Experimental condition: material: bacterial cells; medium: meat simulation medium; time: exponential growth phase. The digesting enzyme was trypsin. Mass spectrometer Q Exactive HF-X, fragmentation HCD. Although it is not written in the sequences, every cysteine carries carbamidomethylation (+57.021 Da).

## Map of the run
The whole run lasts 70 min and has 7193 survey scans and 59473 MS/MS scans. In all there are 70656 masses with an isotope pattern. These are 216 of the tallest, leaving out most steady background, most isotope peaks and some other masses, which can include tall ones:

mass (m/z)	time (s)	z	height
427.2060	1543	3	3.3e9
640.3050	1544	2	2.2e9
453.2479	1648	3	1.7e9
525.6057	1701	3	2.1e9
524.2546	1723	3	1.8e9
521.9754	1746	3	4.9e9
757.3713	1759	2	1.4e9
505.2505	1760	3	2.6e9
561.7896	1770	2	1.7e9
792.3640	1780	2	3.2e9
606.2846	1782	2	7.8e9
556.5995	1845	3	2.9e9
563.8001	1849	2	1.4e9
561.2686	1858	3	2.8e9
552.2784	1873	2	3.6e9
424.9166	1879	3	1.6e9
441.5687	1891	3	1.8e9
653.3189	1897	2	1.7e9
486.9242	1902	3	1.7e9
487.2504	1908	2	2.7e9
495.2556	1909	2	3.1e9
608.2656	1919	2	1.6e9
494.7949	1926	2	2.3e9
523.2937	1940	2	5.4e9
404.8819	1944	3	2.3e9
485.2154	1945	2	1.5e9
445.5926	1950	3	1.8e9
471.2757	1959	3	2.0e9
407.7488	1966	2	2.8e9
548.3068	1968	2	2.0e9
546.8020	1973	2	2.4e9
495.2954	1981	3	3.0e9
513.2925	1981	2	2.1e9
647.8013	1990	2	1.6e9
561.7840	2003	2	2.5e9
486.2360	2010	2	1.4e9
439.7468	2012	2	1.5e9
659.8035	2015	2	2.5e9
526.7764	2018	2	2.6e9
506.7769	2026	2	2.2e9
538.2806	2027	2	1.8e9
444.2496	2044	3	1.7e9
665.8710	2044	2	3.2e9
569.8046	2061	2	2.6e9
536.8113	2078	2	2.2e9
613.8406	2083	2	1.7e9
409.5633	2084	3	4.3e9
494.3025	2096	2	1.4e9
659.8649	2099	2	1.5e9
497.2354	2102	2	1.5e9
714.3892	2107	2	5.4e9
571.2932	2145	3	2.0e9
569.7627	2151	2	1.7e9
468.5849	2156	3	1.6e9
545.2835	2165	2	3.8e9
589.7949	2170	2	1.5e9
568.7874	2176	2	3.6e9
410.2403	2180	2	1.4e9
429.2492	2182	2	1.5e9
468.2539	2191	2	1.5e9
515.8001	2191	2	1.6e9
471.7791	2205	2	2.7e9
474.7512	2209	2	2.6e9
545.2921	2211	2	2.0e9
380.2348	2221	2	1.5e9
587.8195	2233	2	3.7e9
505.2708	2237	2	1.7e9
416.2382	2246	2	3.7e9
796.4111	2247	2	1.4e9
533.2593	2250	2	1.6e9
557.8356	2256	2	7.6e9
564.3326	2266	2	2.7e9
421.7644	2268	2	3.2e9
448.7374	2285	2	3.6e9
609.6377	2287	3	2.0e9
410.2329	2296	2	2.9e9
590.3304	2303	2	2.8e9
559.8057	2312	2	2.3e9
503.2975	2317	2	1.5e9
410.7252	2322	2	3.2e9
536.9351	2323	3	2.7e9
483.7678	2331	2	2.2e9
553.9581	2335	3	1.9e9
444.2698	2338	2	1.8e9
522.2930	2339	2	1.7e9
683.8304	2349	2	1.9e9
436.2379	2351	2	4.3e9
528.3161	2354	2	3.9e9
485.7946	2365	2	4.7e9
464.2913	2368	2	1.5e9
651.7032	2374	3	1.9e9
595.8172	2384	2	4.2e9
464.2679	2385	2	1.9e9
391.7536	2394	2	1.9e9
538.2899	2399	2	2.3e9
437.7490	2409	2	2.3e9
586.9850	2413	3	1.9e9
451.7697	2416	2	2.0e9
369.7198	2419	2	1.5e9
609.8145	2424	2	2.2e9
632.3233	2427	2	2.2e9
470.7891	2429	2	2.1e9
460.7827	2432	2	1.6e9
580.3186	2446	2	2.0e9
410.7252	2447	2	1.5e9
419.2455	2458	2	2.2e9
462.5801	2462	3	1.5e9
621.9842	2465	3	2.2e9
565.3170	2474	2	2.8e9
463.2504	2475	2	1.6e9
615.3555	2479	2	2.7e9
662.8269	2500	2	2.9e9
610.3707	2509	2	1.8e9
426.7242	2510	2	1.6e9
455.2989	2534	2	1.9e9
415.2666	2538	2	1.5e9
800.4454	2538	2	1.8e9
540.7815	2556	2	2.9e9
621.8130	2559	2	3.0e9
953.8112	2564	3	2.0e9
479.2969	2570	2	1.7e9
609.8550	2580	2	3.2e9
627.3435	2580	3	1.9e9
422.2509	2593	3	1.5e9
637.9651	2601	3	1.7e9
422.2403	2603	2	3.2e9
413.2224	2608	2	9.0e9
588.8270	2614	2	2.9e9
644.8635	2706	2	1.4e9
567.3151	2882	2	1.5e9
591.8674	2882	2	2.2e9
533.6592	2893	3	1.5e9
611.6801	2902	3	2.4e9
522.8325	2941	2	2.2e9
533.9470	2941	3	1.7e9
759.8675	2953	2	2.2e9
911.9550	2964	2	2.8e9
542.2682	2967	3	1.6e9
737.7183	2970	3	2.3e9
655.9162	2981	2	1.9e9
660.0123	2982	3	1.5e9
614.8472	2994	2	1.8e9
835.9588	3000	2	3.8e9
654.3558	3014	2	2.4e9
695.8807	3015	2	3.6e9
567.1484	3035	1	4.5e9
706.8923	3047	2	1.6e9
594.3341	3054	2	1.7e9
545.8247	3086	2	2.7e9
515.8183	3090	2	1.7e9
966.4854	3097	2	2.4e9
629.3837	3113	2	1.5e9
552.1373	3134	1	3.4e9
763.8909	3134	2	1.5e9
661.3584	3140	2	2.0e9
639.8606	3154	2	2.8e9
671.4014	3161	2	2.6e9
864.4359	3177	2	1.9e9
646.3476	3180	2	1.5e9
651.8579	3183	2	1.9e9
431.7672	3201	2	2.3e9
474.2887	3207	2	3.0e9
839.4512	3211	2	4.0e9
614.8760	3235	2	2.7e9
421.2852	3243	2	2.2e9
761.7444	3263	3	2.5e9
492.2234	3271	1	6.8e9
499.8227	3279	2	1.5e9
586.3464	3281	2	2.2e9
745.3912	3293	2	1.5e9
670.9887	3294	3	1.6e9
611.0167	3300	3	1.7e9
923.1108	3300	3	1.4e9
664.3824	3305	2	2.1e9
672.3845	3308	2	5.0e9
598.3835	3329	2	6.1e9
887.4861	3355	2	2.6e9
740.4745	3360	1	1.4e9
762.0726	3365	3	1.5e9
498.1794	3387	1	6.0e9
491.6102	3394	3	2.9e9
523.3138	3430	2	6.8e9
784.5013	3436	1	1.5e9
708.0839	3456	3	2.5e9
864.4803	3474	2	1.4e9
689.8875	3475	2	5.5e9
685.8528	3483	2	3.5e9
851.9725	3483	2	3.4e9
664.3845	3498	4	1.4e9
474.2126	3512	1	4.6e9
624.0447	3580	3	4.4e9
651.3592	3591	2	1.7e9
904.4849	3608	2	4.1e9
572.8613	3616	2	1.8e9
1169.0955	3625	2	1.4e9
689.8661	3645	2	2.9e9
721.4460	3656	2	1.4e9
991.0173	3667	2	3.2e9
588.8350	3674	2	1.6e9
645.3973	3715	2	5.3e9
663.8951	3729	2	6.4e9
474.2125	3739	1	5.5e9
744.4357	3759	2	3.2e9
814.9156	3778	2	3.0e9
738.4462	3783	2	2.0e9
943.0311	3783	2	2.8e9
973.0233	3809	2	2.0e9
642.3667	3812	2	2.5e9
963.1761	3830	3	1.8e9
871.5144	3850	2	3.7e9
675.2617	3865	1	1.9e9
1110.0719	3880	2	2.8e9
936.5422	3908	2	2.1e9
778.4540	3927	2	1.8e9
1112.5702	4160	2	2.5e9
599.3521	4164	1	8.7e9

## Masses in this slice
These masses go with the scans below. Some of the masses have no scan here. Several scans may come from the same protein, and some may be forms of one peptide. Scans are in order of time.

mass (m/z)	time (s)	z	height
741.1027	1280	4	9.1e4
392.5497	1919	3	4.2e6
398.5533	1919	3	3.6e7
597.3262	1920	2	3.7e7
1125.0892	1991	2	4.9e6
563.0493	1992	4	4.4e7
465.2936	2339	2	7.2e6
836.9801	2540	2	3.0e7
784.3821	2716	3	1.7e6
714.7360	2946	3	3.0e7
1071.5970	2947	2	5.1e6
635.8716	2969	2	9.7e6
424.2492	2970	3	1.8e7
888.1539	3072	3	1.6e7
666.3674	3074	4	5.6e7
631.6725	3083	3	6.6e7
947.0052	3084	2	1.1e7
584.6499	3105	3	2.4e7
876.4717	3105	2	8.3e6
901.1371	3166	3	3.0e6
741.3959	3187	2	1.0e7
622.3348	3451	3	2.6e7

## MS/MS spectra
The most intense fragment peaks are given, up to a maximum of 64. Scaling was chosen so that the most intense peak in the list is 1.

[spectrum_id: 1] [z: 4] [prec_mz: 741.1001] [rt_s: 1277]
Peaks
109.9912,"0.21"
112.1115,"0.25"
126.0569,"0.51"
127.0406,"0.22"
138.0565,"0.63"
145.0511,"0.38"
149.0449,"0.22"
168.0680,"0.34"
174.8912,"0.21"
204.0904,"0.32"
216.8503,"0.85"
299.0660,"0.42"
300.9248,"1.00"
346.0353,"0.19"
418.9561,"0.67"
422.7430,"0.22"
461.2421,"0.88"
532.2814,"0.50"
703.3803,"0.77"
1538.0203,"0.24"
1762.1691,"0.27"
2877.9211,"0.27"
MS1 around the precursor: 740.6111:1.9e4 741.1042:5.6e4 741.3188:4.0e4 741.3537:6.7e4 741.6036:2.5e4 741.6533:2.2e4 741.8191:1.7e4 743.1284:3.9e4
Top hit: none found

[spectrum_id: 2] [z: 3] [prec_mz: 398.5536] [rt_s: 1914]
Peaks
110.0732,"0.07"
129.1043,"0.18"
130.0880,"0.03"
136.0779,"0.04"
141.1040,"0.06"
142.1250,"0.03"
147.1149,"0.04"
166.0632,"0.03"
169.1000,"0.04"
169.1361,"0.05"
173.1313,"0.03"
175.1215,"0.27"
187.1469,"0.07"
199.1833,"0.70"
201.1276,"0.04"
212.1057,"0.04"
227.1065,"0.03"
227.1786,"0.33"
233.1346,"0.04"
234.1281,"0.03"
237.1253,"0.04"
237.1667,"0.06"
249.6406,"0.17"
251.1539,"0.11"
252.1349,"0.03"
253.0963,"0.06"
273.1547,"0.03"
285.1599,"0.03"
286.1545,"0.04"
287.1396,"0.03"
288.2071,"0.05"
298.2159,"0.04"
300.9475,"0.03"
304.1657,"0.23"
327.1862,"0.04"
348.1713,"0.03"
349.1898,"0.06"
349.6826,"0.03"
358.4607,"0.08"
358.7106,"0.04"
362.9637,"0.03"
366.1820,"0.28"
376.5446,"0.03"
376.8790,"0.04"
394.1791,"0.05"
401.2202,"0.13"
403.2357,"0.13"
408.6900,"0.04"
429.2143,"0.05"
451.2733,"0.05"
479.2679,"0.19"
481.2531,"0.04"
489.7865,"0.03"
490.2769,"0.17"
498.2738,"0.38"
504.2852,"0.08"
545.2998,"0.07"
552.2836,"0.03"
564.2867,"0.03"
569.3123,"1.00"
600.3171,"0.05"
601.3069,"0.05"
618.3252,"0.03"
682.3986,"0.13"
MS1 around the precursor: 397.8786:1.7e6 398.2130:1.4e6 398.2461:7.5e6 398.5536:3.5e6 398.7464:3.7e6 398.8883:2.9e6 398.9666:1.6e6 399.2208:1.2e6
Top hit: LHDIPNTVER
Confidence in the match: very strong, 99%
Source protein: Orotidine 5'-phosphate decarboxylase (pyrF, A0A2R8A063)
Fragment annotation:
110.07	immonium H
175.12	y1
251.15	b2
286.15	y2-H2O
287.14	y2-NH3
304.17	y2
348.17	b3-H2O
349.19	y6-H2O++
349.68	y6-NH3++
366.18	b3
403.24	y3
451.27	a4
479.27	b4
504.29	y4
600.32	y5-H2O
601.31	y5-NH3
618.33	y5

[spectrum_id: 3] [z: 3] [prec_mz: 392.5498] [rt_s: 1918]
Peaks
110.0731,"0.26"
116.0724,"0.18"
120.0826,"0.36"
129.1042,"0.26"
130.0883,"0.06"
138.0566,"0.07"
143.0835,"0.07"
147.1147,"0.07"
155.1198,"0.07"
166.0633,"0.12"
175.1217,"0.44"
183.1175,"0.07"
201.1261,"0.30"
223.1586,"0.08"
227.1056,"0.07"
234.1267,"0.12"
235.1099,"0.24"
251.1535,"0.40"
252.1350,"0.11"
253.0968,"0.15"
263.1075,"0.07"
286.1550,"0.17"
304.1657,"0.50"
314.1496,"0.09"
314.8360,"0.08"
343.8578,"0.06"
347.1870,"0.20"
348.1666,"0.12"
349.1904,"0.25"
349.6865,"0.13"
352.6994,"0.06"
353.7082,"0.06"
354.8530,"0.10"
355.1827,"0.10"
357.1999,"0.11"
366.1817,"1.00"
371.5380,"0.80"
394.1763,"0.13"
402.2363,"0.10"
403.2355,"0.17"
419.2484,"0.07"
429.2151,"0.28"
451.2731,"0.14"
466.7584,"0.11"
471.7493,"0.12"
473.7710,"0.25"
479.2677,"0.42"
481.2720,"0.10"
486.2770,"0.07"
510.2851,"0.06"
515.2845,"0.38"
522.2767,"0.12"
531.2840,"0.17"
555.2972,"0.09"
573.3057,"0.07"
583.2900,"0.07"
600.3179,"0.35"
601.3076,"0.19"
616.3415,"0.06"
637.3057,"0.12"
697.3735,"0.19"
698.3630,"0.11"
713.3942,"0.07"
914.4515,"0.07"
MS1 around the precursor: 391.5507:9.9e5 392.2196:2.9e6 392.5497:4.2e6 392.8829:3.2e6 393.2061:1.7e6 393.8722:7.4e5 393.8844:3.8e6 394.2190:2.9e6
Compared with scan 2, this peptide measures about 18.01 Da lighter. The peaks in common include that scan's b2, b3, b4, y1, y2 and y3. Shifted by that mass: that scan's y4 to 486.28, y5 to 600.32.
Top hit: LHDIPNT[-18.0106]VER
Confidence in the match: strong, 90%
Source protein: Orotidine 5'-phosphate decarboxylase (pyrF, A0A2R8A063)
Fragment annotation:
110.07	immonium H
175.12	y1
223.16	a2
251.15	b2
286.16	y2-H2O
304.17	y2
349.19	y6++
354.85	y9+++
366.18	b3
403.24	y3
451.27	a4
479.27	b4
486.28	y4
583.29	y5-NH3
600.32	y5
697.37	y6

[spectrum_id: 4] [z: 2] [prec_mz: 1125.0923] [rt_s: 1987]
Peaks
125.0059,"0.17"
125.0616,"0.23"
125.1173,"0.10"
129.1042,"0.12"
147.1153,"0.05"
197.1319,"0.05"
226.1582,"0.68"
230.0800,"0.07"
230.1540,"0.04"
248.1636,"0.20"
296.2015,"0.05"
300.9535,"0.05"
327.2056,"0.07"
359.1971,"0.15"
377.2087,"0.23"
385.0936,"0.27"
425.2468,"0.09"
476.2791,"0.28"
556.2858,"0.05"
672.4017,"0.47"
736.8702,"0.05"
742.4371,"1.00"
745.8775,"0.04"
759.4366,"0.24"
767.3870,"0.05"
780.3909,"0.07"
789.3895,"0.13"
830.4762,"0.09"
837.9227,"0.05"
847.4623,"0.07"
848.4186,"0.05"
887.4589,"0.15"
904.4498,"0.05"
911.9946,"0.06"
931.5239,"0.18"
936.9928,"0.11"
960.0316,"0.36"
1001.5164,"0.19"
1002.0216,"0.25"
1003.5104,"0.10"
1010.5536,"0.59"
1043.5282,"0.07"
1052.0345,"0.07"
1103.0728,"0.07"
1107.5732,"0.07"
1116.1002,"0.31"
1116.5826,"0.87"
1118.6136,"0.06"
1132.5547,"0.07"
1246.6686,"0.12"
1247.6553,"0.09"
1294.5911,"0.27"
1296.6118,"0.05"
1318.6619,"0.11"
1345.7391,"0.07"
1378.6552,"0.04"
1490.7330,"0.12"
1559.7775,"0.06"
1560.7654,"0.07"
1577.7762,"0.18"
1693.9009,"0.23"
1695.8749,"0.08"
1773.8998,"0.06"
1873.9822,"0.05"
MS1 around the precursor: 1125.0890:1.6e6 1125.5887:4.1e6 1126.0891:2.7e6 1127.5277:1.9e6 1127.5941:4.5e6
Top hit: NDTPKPNHVESVTASPVVETK
Confidence in the match: very strong, 99%
Source protein: Biotin carboxyl carrier protein of acetyl-CoA carboxylase (accB, A0A5F0ME15)
Fragment annotation:
129.10	y1-H2O
147.12	y1
197.13	int. PV
226.16	int. PK
230.08	b2
230.15	y2-H2O
248.16	y2
296.20	int. PVV
327.21	int. TPK
359.20	y3-H2O
377.21	y3
425.25	int. PVVE
476.28	y4
556.29	b5
672.40	y6
736.87	b14-H2O++
745.88	b14++
759.44	y7
767.39	b7
780.39	b15-H2O++
789.39	b15++
830.48	y8
837.92	b16++
847.46	y16++
887.46	b17++
904.45	b8
931.52	y9
936.99	b18++
960.03	y18++
1001.52	b19++
1002.02	b19++ isotope
1003.51	b9
1010.55	y19++
1043.53	b20-NH3++
1052.03	b20++
1116.58	precursor-NH3++
1132.55	b10
1246.67	y12
1318.66	b12
1345.74	y13
1490.73	b14
1559.78	b15-H2O
1560.77	b15-NH3
1577.78	b15
1693.90	y16
1773.90	b17

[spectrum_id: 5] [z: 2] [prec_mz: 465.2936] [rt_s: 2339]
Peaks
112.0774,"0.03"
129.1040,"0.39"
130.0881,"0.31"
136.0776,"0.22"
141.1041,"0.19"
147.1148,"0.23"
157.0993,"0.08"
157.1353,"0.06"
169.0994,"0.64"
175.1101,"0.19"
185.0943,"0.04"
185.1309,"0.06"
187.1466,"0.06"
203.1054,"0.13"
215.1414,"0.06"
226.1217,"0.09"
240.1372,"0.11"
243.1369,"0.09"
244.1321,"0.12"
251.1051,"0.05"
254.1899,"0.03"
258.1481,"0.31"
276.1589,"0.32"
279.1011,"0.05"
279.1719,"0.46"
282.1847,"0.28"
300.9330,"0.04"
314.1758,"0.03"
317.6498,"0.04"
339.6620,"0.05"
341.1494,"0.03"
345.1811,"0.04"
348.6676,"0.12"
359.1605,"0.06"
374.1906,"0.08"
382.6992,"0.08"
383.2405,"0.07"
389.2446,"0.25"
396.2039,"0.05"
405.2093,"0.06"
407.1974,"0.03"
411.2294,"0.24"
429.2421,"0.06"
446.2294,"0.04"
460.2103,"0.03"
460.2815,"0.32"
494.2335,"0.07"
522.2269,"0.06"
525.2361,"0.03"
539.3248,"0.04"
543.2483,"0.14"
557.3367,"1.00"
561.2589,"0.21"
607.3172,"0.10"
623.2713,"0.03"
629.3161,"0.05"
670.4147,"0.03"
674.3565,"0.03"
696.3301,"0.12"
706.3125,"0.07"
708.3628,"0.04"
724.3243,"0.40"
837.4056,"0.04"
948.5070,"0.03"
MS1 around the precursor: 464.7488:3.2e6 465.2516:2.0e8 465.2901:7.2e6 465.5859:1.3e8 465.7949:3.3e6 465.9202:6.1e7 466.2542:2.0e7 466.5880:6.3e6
Top hit: KEVLALEK
Confidence in the match: weak, 40%
Other contenders: ITIAAALEK (very weak, 30%); something else (very weak, 30%)
Source protein: 5-methyltetrahydropteroyltriglutamate--homocysteine methyltransferase (metE, A0A1D2LUW5, Brochothrix thermosphacta), if the peptide is right
Fragment annotation (first sequence):
129.10	y1-H2O
130.09	y1-NH3
147.11	y1
240.14	b2-H2O
258.15	b2
276.16	y2
314.18	int. ALE
389.24	y3
460.28	y4

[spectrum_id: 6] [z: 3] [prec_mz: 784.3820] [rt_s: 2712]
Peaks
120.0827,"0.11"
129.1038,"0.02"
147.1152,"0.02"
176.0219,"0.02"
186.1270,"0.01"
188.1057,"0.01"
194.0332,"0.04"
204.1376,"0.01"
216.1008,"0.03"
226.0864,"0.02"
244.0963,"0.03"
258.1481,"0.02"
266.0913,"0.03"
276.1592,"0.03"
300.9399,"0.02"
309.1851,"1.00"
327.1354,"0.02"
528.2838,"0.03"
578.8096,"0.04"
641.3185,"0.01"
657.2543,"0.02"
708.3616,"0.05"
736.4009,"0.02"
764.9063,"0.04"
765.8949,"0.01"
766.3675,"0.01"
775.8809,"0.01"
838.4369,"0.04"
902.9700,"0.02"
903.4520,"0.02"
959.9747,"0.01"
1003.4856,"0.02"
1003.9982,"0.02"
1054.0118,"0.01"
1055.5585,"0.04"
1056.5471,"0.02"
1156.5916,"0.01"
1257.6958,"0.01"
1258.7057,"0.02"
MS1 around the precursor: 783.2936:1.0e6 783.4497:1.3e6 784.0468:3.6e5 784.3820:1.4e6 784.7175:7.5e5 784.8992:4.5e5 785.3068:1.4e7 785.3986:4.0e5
Top hit: ENTSNEFLCVTPGIRPSGDEK picked at isotope +1
Confidence in the match: very strong, 99%
Source protein: Orotidine 5'-phosphate decarboxylase (pyrF, A0A2R8A063)
Fragment annotation:
120.08	immonium F
129.10	y1-H2O
147.12	y1
216.10	a2
226.09	b2-H2O
244.10	b2
258.15	y2-H2O
276.16	y2
327.14	b3-H2O
528.28	y10++
578.81	y11++
657.25	b6-H2O
708.36	y13++
764.91	y14++
838.44	y15++
902.97	y16++
959.97	y17++
1003.49	y18++
1054.01	y19++
1055.56	y10
1156.59	y11

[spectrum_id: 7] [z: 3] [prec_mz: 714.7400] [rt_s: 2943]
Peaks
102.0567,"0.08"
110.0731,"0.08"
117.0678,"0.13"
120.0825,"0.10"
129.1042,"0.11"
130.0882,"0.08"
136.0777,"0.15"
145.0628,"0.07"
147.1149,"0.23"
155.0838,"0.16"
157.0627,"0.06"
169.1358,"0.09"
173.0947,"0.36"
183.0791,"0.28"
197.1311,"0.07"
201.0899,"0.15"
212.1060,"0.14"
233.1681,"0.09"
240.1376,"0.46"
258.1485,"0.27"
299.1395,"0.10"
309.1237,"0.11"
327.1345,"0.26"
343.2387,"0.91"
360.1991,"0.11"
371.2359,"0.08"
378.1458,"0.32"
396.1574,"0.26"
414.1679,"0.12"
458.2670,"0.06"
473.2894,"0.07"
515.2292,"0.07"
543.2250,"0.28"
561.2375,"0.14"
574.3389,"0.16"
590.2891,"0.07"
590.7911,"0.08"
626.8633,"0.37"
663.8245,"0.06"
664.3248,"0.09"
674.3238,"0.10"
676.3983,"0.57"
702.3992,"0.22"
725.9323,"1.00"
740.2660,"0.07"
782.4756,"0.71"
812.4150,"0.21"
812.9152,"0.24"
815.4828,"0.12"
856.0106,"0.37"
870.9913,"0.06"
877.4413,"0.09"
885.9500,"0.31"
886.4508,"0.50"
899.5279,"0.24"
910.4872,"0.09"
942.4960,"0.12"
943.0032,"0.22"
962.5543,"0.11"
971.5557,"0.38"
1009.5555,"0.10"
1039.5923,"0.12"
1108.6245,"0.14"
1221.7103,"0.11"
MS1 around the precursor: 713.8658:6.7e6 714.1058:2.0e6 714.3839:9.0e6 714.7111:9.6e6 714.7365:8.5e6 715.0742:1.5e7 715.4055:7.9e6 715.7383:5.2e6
Top hit: EAGSSFIVVGRPITQAADPVK
Confidence in the match: strong, 90%
Source protein: Orotidine 5'-phosphate decarboxylase (pyrF, A0A2R8A063)
Fragment annotation:
102.06	a1
120.08	immonium F
129.10	y1-H2O
130.09	y1-NH3
147.11	y1
169.14	int. PV-CO
173.09	a2
183.08	b2-H2O
197.13	int. PV
201.09	b2
327.13	b4-H2O
343.24	y3
414.17	b5-H2O
458.27	y4
561.24	b6-H2O
626.86	y12++
674.32	b7-H2O
676.40	y13++
725.93	y14++
782.48	y15++
856.01	y16++
899.53	y17++
962.55	y19-H2O++
971.56	y19++
1039.59	y10
Further peaks fit a co-eluting peptide: GSLLFGSHDHQFIQTIANR [z=3] - b2 145.06, b3 258.15, b4 371.24, y4 473.29, y5 574.34, y6 702.40, y7 815.48

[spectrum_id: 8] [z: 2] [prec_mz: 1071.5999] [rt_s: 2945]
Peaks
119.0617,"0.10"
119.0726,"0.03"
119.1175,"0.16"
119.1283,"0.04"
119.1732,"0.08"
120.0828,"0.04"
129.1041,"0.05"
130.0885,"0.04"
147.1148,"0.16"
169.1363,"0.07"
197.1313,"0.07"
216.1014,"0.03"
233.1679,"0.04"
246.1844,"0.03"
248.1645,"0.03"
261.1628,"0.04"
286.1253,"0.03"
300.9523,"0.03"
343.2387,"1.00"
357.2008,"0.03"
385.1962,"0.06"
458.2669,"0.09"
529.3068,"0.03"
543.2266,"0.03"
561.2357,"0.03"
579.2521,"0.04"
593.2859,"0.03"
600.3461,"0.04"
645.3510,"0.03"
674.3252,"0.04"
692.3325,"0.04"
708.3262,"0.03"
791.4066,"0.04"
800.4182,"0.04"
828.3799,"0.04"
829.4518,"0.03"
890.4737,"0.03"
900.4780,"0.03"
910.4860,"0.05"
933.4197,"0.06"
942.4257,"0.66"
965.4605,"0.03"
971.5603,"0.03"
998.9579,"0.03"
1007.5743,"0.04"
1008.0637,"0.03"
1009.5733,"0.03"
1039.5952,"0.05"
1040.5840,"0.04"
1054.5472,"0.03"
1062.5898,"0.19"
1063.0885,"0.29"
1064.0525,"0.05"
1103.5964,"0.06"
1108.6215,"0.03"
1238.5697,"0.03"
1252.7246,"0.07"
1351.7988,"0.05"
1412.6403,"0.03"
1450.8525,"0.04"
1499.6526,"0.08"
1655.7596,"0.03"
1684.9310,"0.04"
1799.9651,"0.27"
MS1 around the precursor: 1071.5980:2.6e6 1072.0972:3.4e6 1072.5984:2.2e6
The same neutral mass as scan 7, in a different charge state and at about the same time. Recurring here: that scan's y1, y3, y4, y10 and y19++.
Top hit: EAGSSFIVVGRPITQAADPVK
Confidence in the match: very strong, 99%
Source protein: Orotidine 5'-phosphate decarboxylase (pyrF, A0A2R8A063)
Fragment annotation:
120.08	immonium F
129.10	y1-H2O
130.09	y1-NH3
147.11	y1
169.14	int. PV-CO
197.13	int. PV
216.10	int. AGS
233.17	int. FI-CO
246.18	y2
261.16	int. FI
343.24	y3
458.27	y4
529.31	y5
561.24	b6-H2O
579.25	b6
600.35	y6
674.33	b7-H2O
692.33	b7
791.41	b8
829.45	y8
890.47	b9
900.48	b18++
971.56	y19++
1039.60	y10
1062.59	precursor-H2O++
1063.09	precursor-NH3++
1103.60	b11
1252.72	y12
1351.80	y13
1450.85	y14
1684.93	b17
1799.97	b18

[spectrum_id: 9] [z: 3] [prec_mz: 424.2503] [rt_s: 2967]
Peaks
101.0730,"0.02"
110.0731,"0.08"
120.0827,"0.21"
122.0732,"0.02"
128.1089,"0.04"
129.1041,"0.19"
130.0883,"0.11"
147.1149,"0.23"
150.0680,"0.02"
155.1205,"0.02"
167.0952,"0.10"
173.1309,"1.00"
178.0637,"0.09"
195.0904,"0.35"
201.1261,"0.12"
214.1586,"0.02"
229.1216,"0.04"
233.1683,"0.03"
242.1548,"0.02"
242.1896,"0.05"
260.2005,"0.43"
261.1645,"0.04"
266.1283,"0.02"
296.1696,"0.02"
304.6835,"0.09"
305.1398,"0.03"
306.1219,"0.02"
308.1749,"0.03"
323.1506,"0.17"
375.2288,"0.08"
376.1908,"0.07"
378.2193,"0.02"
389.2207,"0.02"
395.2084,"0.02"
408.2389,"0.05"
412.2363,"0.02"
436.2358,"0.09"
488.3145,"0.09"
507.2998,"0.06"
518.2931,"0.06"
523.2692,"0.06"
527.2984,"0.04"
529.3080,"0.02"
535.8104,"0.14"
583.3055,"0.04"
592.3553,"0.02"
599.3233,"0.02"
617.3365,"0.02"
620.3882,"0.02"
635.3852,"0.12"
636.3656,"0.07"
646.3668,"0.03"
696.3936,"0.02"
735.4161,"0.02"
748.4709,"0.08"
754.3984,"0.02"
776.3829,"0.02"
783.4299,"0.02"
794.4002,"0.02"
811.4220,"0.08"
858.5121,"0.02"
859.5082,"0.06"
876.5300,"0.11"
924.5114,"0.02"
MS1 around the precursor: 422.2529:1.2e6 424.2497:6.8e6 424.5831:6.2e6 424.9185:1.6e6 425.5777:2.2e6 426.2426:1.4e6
Top hit: SLGHQIFLDLK
Confidence in the match: very strong, 99%
Source protein: Orotidine 5'-phosphate decarboxylase (pyrF, A0A2R8A063)
Fragment annotation:
101.07	immonium Q
110.07	immonium H
120.08	immonium F
129.10	y1-H2O
130.09	y1-NH3
147.11	y1
167.10	int. GH-CO
173.13	a2
195.09	int. GH
201.13	b2
214.16	int. QI-CO
229.12	int. LD
233.17	int. IF-CO
242.15	int. QI
242.19	y2-H2O
260.20	y2
261.16	int. IF
266.13	int. HQ
308.17	int. LGH
323.15	int. GHQ
375.23	y3
376.19	int. FLD
389.22	int. QIF
395.21	b4
436.24	int. LGHQ
488.31	y4
507.30	y8++
523.27	b5
527.30	y9-NH3++
535.81	y9++
592.36	y10++
635.39	y5
748.47	y6
783.43	b7
858.51	y7-H2O
859.51	y7-NH3
876.53	y7

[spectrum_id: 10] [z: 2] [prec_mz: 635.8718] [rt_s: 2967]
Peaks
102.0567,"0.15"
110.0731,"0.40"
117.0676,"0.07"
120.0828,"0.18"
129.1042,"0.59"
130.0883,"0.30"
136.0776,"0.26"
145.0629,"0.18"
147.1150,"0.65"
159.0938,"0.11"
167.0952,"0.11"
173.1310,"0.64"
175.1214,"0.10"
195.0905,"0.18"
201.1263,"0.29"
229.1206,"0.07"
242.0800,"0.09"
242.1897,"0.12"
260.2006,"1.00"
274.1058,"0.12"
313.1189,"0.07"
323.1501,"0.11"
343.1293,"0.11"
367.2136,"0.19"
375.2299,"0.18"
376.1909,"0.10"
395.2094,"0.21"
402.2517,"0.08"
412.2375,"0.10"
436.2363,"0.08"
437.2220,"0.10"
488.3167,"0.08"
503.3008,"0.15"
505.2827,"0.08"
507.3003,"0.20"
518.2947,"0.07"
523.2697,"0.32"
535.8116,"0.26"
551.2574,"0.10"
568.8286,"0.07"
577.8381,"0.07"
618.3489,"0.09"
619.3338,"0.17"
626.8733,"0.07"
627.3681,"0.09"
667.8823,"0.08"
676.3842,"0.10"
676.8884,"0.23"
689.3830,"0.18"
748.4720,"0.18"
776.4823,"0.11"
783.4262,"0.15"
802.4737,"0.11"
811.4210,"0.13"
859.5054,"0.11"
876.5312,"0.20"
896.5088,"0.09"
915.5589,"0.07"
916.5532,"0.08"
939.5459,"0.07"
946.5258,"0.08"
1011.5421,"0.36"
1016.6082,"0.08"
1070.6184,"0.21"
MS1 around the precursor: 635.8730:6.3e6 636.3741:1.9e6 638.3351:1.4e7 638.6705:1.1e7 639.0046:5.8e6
Same neutral mass as scan 9, in a different charge state and at about the same time. Recurring here: scan 9's y1, y2, y3, y4, y6, y7, y8++ and y9++.
Top hit: SLGHQIFLDLK
Confidence in the match: very strong, 99%
Source protein: Orotidine 5'-phosphate decarboxylase (pyrF, A0A2R8A063)
Fragment annotation:
110.07	immonium H
120.08	immonium F
129.10	y1-H2O
130.09	y1-NH3
147.12	y1
167.10	int. GH-CO
173.13	a2
195.09	int. GH
201.13	b2
229.12	int. LD
242.19	y2-H2O
260.20	y2
323.15	int. GHQ
367.21	a4
375.23	y3
376.19	int. FLD
395.21	b4
436.24	int. LGHQ
488.32	y4
507.30	y8++
523.27	b5
535.81	y9++
618.35	b6-H2O
619.33	b6-NH3
748.47	y6
783.43	b7
859.51	y7-NH3
876.53	y7
896.51	b8
1011.54	b9
1070.62	y9

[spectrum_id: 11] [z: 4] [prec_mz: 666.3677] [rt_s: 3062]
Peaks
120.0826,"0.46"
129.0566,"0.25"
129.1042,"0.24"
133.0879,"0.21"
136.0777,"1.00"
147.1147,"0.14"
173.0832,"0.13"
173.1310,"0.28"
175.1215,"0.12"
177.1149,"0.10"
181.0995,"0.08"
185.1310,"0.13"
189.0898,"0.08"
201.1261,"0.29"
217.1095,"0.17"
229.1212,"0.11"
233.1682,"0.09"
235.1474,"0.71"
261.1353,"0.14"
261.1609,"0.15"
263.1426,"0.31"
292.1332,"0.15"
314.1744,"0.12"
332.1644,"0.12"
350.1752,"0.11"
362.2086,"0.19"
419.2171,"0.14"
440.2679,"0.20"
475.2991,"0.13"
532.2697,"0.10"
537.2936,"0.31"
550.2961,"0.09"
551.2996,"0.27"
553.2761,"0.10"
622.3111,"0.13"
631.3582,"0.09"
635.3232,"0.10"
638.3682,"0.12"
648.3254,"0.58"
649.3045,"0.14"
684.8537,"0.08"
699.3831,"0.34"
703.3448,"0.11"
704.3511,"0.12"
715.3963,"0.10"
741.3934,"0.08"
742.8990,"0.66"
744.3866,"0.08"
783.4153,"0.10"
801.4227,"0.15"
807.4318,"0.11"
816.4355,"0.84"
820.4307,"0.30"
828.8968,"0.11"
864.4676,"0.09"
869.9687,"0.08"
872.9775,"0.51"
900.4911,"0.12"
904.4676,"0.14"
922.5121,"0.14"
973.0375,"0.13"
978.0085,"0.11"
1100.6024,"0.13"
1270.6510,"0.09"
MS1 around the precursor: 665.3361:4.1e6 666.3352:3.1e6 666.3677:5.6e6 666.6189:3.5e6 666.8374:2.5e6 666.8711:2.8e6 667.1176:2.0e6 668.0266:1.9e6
Top hit: VYSLGPTTVIFSGADTHKDVVLTNK
Confidence in the match: very strong, 99%
Source protein: DUF1827 domain-containing protein (CKN69_08050, A0A2R7ZZC8)
Fragment annotation:
120.08	immonium F
129.10	y1-H2O
136.08	immonium Y
147.11	y1
173.13	int. SL-CO
201.13	int. SL
235.15	a2
261.16	y2
263.14	b2
292.13	int. FSG
314.17	int. DVV
332.16	b3-H2O
350.18	b3
362.21	y3
475.30	y4
699.38	y13++
742.90	y14++
807.43	y15-H2O++
816.44	y15++
864.47	y16-NH3++
872.98	y16++
900.49	b9-H2O
922.51	y17++
973.04	y18++
1100.60	y21++

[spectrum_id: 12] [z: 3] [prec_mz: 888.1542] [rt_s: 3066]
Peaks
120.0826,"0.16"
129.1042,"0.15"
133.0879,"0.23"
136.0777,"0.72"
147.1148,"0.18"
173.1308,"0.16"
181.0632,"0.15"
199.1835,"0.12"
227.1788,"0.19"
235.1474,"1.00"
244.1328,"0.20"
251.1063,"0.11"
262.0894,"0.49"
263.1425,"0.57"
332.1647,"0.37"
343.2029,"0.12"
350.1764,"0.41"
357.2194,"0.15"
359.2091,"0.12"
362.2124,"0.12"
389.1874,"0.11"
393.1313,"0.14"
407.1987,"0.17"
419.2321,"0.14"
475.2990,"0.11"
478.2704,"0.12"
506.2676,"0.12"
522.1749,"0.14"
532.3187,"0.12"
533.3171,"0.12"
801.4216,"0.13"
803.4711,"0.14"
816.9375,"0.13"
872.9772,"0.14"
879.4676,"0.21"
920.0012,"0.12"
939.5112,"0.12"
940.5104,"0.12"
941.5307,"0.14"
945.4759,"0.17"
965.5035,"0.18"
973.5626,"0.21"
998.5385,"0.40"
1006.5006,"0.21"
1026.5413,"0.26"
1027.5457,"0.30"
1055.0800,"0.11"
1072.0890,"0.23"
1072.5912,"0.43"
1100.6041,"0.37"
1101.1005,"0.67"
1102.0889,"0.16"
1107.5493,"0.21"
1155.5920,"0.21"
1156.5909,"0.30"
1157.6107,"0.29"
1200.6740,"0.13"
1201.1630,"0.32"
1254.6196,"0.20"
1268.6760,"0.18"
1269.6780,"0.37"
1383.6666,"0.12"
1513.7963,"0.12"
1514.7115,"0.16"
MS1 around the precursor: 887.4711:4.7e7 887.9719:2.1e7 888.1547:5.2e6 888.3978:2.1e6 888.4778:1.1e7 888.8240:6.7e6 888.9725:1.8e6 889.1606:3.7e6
The same neutral mass as scan 11, at another charge and at about the same time. Shared peaks include scan 11's b2, b3, y1, y3, y4, y16++ and y21++.
Top hit: VYSLGPTTVIFSGADTHKDVVLTNK
Confidence in the match: strong, 90%
Source protein: DUF1827 domain-containing protein (CKN69_08050, A0A2R7ZZC8)
Fragment annotation:
120.08	immonium F
129.10	y1-H2O
136.08	immonium Y
147.11	y1
235.15	a2
244.13	y2-NH3
263.14	b2
332.16	b3-H2O
343.20	int. KDV
350.18	b3
362.21	y3
475.30	y4
801.42	b8-H2O
872.98	y16++
1072.09	y20++
1072.59	y20++ isotope
1100.60	y21++
1101.10	y21++ isotope
Further peaks fit a co-eluting peptide: VYSGVLESGSYVLNASK [z=2] - b4 407.20, y4 419.23, b5 506.27, y5 532.32

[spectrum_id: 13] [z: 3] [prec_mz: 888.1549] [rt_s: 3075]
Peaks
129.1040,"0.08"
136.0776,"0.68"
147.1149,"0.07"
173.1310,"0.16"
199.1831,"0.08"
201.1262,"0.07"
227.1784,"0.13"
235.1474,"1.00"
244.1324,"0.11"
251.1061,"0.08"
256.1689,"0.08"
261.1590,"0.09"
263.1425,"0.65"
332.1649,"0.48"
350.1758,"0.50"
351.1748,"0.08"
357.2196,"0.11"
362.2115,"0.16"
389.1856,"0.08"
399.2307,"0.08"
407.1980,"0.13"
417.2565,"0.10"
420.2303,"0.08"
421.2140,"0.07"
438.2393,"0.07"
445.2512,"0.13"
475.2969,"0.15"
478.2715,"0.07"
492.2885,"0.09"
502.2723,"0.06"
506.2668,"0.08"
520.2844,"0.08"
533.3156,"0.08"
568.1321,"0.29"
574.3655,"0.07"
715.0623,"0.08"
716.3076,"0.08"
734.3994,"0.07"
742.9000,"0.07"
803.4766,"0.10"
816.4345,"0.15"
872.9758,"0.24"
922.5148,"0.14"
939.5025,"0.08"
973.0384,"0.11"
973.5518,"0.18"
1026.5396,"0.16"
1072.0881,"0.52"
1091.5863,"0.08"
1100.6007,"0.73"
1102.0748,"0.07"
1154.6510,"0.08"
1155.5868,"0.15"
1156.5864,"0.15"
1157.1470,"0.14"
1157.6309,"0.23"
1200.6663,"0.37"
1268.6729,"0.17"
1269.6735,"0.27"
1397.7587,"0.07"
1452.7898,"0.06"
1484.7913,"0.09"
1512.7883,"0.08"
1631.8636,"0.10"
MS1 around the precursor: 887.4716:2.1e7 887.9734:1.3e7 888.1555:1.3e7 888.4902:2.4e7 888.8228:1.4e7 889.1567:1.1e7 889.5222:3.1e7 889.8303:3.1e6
The same neutral mass as scan 11, in a different charge state and at about the same time. Shared peaks include scan 11's y3, y4, y14++, y15++, y16++, y17++, y18++ and y21++.
Top hit: VYSLGPTTVIFSGADTHKDVVLTNK
Confidence in the match: very strong, 99%
Source protein: DUF1827 domain-containing protein (CKN69_08050, A0A2R7ZZC8)
Fragment annotation:
129.10	y1-H2O
136.08	immonium Y
147.11	y1
173.13	int. SL-CO
201.13	int. SL
235.15	a2
244.13	y2-NH3
251.11	int. YS
261.16	y2
263.14	b2
332.16	b3-H2O
350.18	b3
362.21	y3
399.23	int. PTTV
421.21	int. YSLG
445.25	b4-H2O
475.30	y4
492.29	a5
502.27	b5-H2O
520.28	b5
574.37	y5
742.90	y14++
816.43	y15++
872.98	y16++
922.51	y17++
973.04	y18++
1072.09	y20++
1091.59	y21-H2O++
1100.60	y21++
1157.15	y22++
1200.67	y23++
1397.76	y13
1484.79	y14
1631.86	y15

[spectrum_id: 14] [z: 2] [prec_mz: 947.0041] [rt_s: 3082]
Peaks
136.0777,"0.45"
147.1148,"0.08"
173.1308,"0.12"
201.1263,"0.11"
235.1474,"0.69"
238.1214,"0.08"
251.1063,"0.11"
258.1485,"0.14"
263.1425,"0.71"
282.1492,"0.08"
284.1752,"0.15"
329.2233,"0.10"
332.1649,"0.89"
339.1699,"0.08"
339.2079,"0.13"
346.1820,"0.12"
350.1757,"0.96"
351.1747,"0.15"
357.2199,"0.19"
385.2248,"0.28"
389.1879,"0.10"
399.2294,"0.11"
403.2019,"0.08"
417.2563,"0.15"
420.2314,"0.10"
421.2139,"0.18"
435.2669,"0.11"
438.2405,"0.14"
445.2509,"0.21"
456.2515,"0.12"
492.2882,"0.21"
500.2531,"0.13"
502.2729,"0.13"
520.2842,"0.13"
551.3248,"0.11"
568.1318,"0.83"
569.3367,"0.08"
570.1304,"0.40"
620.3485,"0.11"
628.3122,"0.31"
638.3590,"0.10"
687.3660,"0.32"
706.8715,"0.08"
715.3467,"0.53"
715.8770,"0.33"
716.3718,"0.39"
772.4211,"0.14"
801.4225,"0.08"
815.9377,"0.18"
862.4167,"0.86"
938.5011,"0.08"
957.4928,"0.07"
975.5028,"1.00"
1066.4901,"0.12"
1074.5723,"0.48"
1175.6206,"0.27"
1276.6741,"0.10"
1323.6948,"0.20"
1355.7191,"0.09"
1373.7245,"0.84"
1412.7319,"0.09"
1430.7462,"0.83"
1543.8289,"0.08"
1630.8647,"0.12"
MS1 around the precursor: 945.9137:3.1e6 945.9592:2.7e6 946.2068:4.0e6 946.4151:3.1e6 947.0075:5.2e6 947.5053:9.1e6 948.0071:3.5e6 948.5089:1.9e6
Against scan 12, this peptide measures about 769.45 Da lighter. Recurring here: scan 12's b2, b3 and y1. Shifted by that mass, divided by the ion's charge: scan 12's y20++ to 687.37 (y13++ here), y21++ to 715.88 (y14++ here).
Top hit: VYSLGPTTVIFSGADTHK
Confidence in the match: very strong, 99%
Source protein: DUF1827 domain-containing protein (CKN69_08050, A0A2R7ZZC8)
Fragment annotation:
136.08	immonium Y
147.11	y1
173.13	int. SL-CO
201.13	int. SL
235.15	a2
251.11	int. YS
258.15	int. SLG
263.14	b2
284.18	y2
332.16	b3-H2O
350.18	b3
385.22	y3
399.23	int. PTTV
421.21	int. YSLG
445.25	b4-H2O
492.29	a5
500.25	y4
502.27	b5-H2O
520.28	b5
628.31	y6
687.37	y13++
706.87	y14-H2O++
715.35	y7
715.88	y14++
772.42	y15++
801.42	b8-H2O
815.94	y16++
862.42	y8
957.49	y9-H2O
975.50	y9
1074.57	y10
1175.62	y11
1276.67	y12
1355.72	y13-H2O
1373.72	y13
1412.73	y14-H2O
1430.75	y14
1543.83	y15
1630.86	y16

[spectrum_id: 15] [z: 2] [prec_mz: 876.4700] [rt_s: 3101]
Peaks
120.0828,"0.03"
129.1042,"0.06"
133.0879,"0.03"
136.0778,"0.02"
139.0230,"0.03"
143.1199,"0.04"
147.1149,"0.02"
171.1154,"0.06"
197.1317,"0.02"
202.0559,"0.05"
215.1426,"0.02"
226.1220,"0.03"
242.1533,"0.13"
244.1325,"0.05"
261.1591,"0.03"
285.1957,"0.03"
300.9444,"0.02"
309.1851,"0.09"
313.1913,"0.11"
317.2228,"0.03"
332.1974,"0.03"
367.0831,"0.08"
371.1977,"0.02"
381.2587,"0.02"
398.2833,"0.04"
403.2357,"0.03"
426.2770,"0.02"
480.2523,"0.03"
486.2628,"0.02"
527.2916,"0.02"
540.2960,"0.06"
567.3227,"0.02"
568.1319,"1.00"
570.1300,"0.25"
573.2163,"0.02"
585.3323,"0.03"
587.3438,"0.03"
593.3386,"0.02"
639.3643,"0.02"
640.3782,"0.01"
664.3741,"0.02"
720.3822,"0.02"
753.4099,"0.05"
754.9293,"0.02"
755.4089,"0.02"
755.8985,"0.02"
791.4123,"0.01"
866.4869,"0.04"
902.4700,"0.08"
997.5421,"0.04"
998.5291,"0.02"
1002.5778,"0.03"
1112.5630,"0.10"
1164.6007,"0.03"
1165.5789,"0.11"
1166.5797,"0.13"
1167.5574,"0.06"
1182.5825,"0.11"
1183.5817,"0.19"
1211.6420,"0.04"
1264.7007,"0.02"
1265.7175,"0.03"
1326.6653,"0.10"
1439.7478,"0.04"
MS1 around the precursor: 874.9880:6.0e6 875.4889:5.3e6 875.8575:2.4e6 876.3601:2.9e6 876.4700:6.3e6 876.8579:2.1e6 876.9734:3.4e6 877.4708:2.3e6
Top hit: GLAALDVDMINVHAAGGK
Confidence in the match: very strong, 99%
Source protein: Orotidine 5'-phosphate decarboxylase (pyrF, A0A2R8A063)
Fragment annotation:
129.10	y1-H2O
143.12	a2
147.11	y1
171.12	b2
242.15	b3
244.13	y3-NH3
261.16	y3
285.20	a4
313.19	b4
332.20	y4
371.20	int. AALD
398.28	a5
403.24	y5
426.28	b5
540.30	y6
639.36	y7
640.38	b7
720.38	y14++
753.41	y8
755.41	b8
755.90	y15++
791.41	y16++
997.54	y10
1112.56	y11
1211.64	y12
1326.67	y13
1439.75	y14

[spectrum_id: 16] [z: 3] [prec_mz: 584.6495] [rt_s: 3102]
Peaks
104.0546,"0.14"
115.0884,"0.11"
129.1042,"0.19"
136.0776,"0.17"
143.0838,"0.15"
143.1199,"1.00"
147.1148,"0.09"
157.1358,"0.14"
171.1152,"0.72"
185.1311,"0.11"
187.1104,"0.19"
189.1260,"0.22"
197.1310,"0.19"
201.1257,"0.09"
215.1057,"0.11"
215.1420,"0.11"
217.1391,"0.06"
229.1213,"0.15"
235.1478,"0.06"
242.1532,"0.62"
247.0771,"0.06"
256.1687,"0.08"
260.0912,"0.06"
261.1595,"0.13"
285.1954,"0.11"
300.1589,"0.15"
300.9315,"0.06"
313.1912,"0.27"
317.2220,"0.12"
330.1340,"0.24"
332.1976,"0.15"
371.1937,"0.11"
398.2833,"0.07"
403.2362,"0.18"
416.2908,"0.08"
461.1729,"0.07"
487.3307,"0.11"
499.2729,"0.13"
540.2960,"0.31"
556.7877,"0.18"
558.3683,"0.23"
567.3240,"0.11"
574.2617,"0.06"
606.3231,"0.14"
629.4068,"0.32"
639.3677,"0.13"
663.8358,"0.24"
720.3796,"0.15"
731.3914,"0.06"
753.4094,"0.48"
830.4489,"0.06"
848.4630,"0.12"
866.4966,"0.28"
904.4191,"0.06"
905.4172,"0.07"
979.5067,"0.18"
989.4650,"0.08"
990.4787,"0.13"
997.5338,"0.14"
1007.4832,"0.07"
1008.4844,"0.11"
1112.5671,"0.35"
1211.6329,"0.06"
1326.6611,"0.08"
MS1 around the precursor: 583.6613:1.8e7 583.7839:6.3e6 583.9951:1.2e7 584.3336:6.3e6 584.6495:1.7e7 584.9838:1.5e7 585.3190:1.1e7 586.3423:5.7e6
The same neutral mass as scan 15, in a different charge state and at about the same time. The peaks in common include that scan's y6, y7, y8, y10, y11, y12, y13 and y14++.
Top hit: GLAALDVDMINVHAAGGK
Confidence in the match: very strong, 99%
Source protein: Orotidine 5'-phosphate decarboxylase (pyrF, A0A2R8A063)
Fragment annotation:
104.05	immonium M
115.09	int. AA-CO
129.10	y1-H2O
143.08	int. AA
143.12	a2
147.11	y1
157.14	int. LA-CO
171.12	b2
185.13	int. LA
187.11	y2-NH3
201.13	int. LD-CO
215.11	int. DV
229.12	int. LD
242.15	b3
247.08	int. DM
256.17	int. LAA
261.16	y3
285.20	a4
300.16	int. ALD
313.19	b4
330.13	int. DVD
332.20	y4
403.24	y5
461.17	int. DVDM
499.27	y10++
540.30	y6
556.79	y11++
606.32	y12++
639.37	y7
663.84	y13++
720.38	y14++
753.41	y8
866.50	y9
997.53	y10
1112.57	y11
1211.63	y12
1326.66	y13
Further peaks fit a co-eluting peptide: EIDKVYSGDIAAAVGLK [z=3] - y3 317.22, y4 416.29, y5 487.33, y6 558.37, y7 629.41, b9 1007.48

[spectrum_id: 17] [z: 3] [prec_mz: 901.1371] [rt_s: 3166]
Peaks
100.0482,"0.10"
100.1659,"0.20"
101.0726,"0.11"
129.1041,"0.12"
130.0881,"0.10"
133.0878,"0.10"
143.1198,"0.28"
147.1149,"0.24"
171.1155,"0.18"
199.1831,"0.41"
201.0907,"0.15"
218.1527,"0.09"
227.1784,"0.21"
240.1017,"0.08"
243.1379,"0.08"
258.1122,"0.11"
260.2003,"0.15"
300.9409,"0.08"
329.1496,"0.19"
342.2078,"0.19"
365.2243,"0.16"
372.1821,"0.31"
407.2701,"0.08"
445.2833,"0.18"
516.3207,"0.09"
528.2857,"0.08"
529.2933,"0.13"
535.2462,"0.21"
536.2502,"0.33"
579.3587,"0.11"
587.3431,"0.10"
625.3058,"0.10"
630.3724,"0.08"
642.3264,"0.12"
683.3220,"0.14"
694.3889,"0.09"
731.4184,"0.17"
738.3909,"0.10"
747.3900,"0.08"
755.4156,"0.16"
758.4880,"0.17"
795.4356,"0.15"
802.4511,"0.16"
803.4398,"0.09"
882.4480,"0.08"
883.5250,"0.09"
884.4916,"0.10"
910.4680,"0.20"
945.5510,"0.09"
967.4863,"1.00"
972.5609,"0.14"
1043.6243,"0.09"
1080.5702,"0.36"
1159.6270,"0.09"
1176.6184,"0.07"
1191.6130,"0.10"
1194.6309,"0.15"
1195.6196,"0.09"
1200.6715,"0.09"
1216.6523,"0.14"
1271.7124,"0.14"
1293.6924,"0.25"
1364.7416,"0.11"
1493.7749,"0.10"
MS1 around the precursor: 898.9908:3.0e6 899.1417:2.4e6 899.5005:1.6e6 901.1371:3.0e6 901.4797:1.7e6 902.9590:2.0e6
Top hit: LIDVTNNHSSLVAEQLGN[+0.9840]TDATFIK
Confidence in the match: very strong, 99%
Source protein: DUF1827 domain-containing protein (CKN69_08050, A0A2R7ZZC8)
Fragment annotation:
101.07	immonium Q
129.10	y1-H2O
130.09	y1-NH3
143.12	int. VA-CO
147.11	y1
171.12	int. VA
199.18	a2
201.09	int. AE
227.18	b2
240.10	int. EQ-H2O
258.11	int. EQ
260.20	y2
329.15	int. AEQ
342.21	b3
407.27	y3
579.36	y5
694.39	y6
738.39	b14-H2O++
747.39	b14++
795.44	y7
910.47	y8
967.49	y9
1080.57	y10
1176.62	b11-H2O
1191.61	y11-NH3
1194.63	b11
1293.69	b12
1364.74	b13
1493.77	b14

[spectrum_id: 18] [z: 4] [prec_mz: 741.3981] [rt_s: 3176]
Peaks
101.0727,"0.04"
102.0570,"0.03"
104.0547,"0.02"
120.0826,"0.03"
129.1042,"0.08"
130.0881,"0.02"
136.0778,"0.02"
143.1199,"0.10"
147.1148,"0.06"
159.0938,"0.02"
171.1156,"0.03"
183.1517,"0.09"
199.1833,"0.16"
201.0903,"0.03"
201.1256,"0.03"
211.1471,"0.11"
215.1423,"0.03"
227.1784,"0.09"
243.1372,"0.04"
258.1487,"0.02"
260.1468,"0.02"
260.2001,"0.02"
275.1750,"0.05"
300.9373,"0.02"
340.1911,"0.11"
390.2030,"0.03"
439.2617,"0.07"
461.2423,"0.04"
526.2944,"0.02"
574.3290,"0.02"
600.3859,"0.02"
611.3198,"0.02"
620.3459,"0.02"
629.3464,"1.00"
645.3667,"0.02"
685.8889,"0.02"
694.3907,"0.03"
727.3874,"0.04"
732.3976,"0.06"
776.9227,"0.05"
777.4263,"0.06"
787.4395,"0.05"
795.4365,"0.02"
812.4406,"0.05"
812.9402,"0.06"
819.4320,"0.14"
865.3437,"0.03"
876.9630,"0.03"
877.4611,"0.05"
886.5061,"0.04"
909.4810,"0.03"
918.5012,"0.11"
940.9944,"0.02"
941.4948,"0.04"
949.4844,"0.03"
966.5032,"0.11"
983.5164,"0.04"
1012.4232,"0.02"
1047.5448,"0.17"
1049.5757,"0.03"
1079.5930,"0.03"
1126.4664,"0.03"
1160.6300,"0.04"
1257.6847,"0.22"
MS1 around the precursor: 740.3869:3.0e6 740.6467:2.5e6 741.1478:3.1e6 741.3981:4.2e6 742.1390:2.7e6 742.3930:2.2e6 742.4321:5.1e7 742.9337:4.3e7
Top hit: MKLIDVTNNHSSLVAEQLGNTDATFIK picked at isotope +3
Confidence in the match: strong, 90%
Source protein: DUF1827 domain-containing protein (CKN69_08050, A0A2R7ZZC8)
Fragment annotation:
101.07	immonium Q
102.06	immonium E
104.05	immonium M
120.08	immonium F
129.10	y1-H2O
130.09	y1-NH3
147.11	y1
260.15	b2
260.20	y2
694.39	y6
727.39	b13++
776.92	b14++
777.43	y7-H2O
795.44	y7
812.44	b15++
812.94	b15++ isotope
876.96	b16++
877.46	b16++ isotope
909.48	y8
940.99	b17++
941.49	b17++ isotope
949.48	y9-NH3
966.50	y9
1079.59	y10

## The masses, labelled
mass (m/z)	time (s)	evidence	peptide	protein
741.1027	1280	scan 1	unknown	-
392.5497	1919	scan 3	LHDIPNT[-18.0106]VER	pyrF
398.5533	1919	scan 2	LHDIPNTVER	pyrF
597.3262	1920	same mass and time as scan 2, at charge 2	LHDIPNTVER	pyrF
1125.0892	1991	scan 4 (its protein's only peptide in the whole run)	NDTPKPNHVESVTASPVVETK	accB (rests on one peptide)
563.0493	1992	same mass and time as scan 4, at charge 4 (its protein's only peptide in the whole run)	NDTPKPNHVESVTASPVVETK	accB (rests on one peptide)
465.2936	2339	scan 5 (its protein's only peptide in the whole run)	KEVLALEK (only a guess)	metE, if the peptide is right (rests on one peptide)
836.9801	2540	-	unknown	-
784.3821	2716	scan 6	ENTSNEFLCVTPGIRPSGDEK picked at isotope +1	pyrF
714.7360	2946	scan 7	EAGSSFIVVGRPITQAADPVK	pyrF
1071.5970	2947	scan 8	EAGSSFIVVGRPITQAADPVK	pyrF
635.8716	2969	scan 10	SLGHQIFLDLK	pyrF
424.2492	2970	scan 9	SLGHQIFLDLK	pyrF
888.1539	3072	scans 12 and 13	VYSLGPTTVIFSGADTHKDVVLTNK	DUF1827 domain-containing protein (A0A2R7ZZC8)
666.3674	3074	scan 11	VYSLGPTTVIFSGADTHKDVVLTNK	DUF1827 domain-containing protein (A0A2R7ZZC8)
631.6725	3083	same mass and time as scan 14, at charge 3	VYSLGPTTVIFSGADTHK	DUF1827 domain-containing protein (A0A2R7ZZC8)
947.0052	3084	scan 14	VYSLGPTTVIFSGADTHK	DUF1827 domain-containing protein (A0A2R7ZZC8)
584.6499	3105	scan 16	GLAALDVDMINVHAAGGK	pyrF
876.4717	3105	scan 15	GLAALDVDMINVHAAGGK	pyrF
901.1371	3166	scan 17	LIDVTNNHSSLVAEQLGN[+0.9840]TDATFIK	DUF1827 domain-containing protein (A0A2R7ZZC8)
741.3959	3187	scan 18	MKLIDVTNNHSSLVAEQLGNTDATFIK picked at isotope +3	DUF1827 domain-containing protein (A0A2R7ZZC8)
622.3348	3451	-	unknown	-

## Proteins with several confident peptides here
- Scans 2, 3, 6, 7, 8, 9, 10, 15 and 16: 5 peptides of Orotidine 5'-phosphate decarboxylase (pyrF, A0A2R8A063). These scans cover residues 51-71, 75-92, 170-190 and 204-224 of its 238 residues.
- Scans 11, 12, 13, 14, 17 and 18: 4 peptides of DUF1827 domain-containing protein (CKN69_08050, A0A2R7ZZC8). These scans cover residues 1-52 of its 92 residues.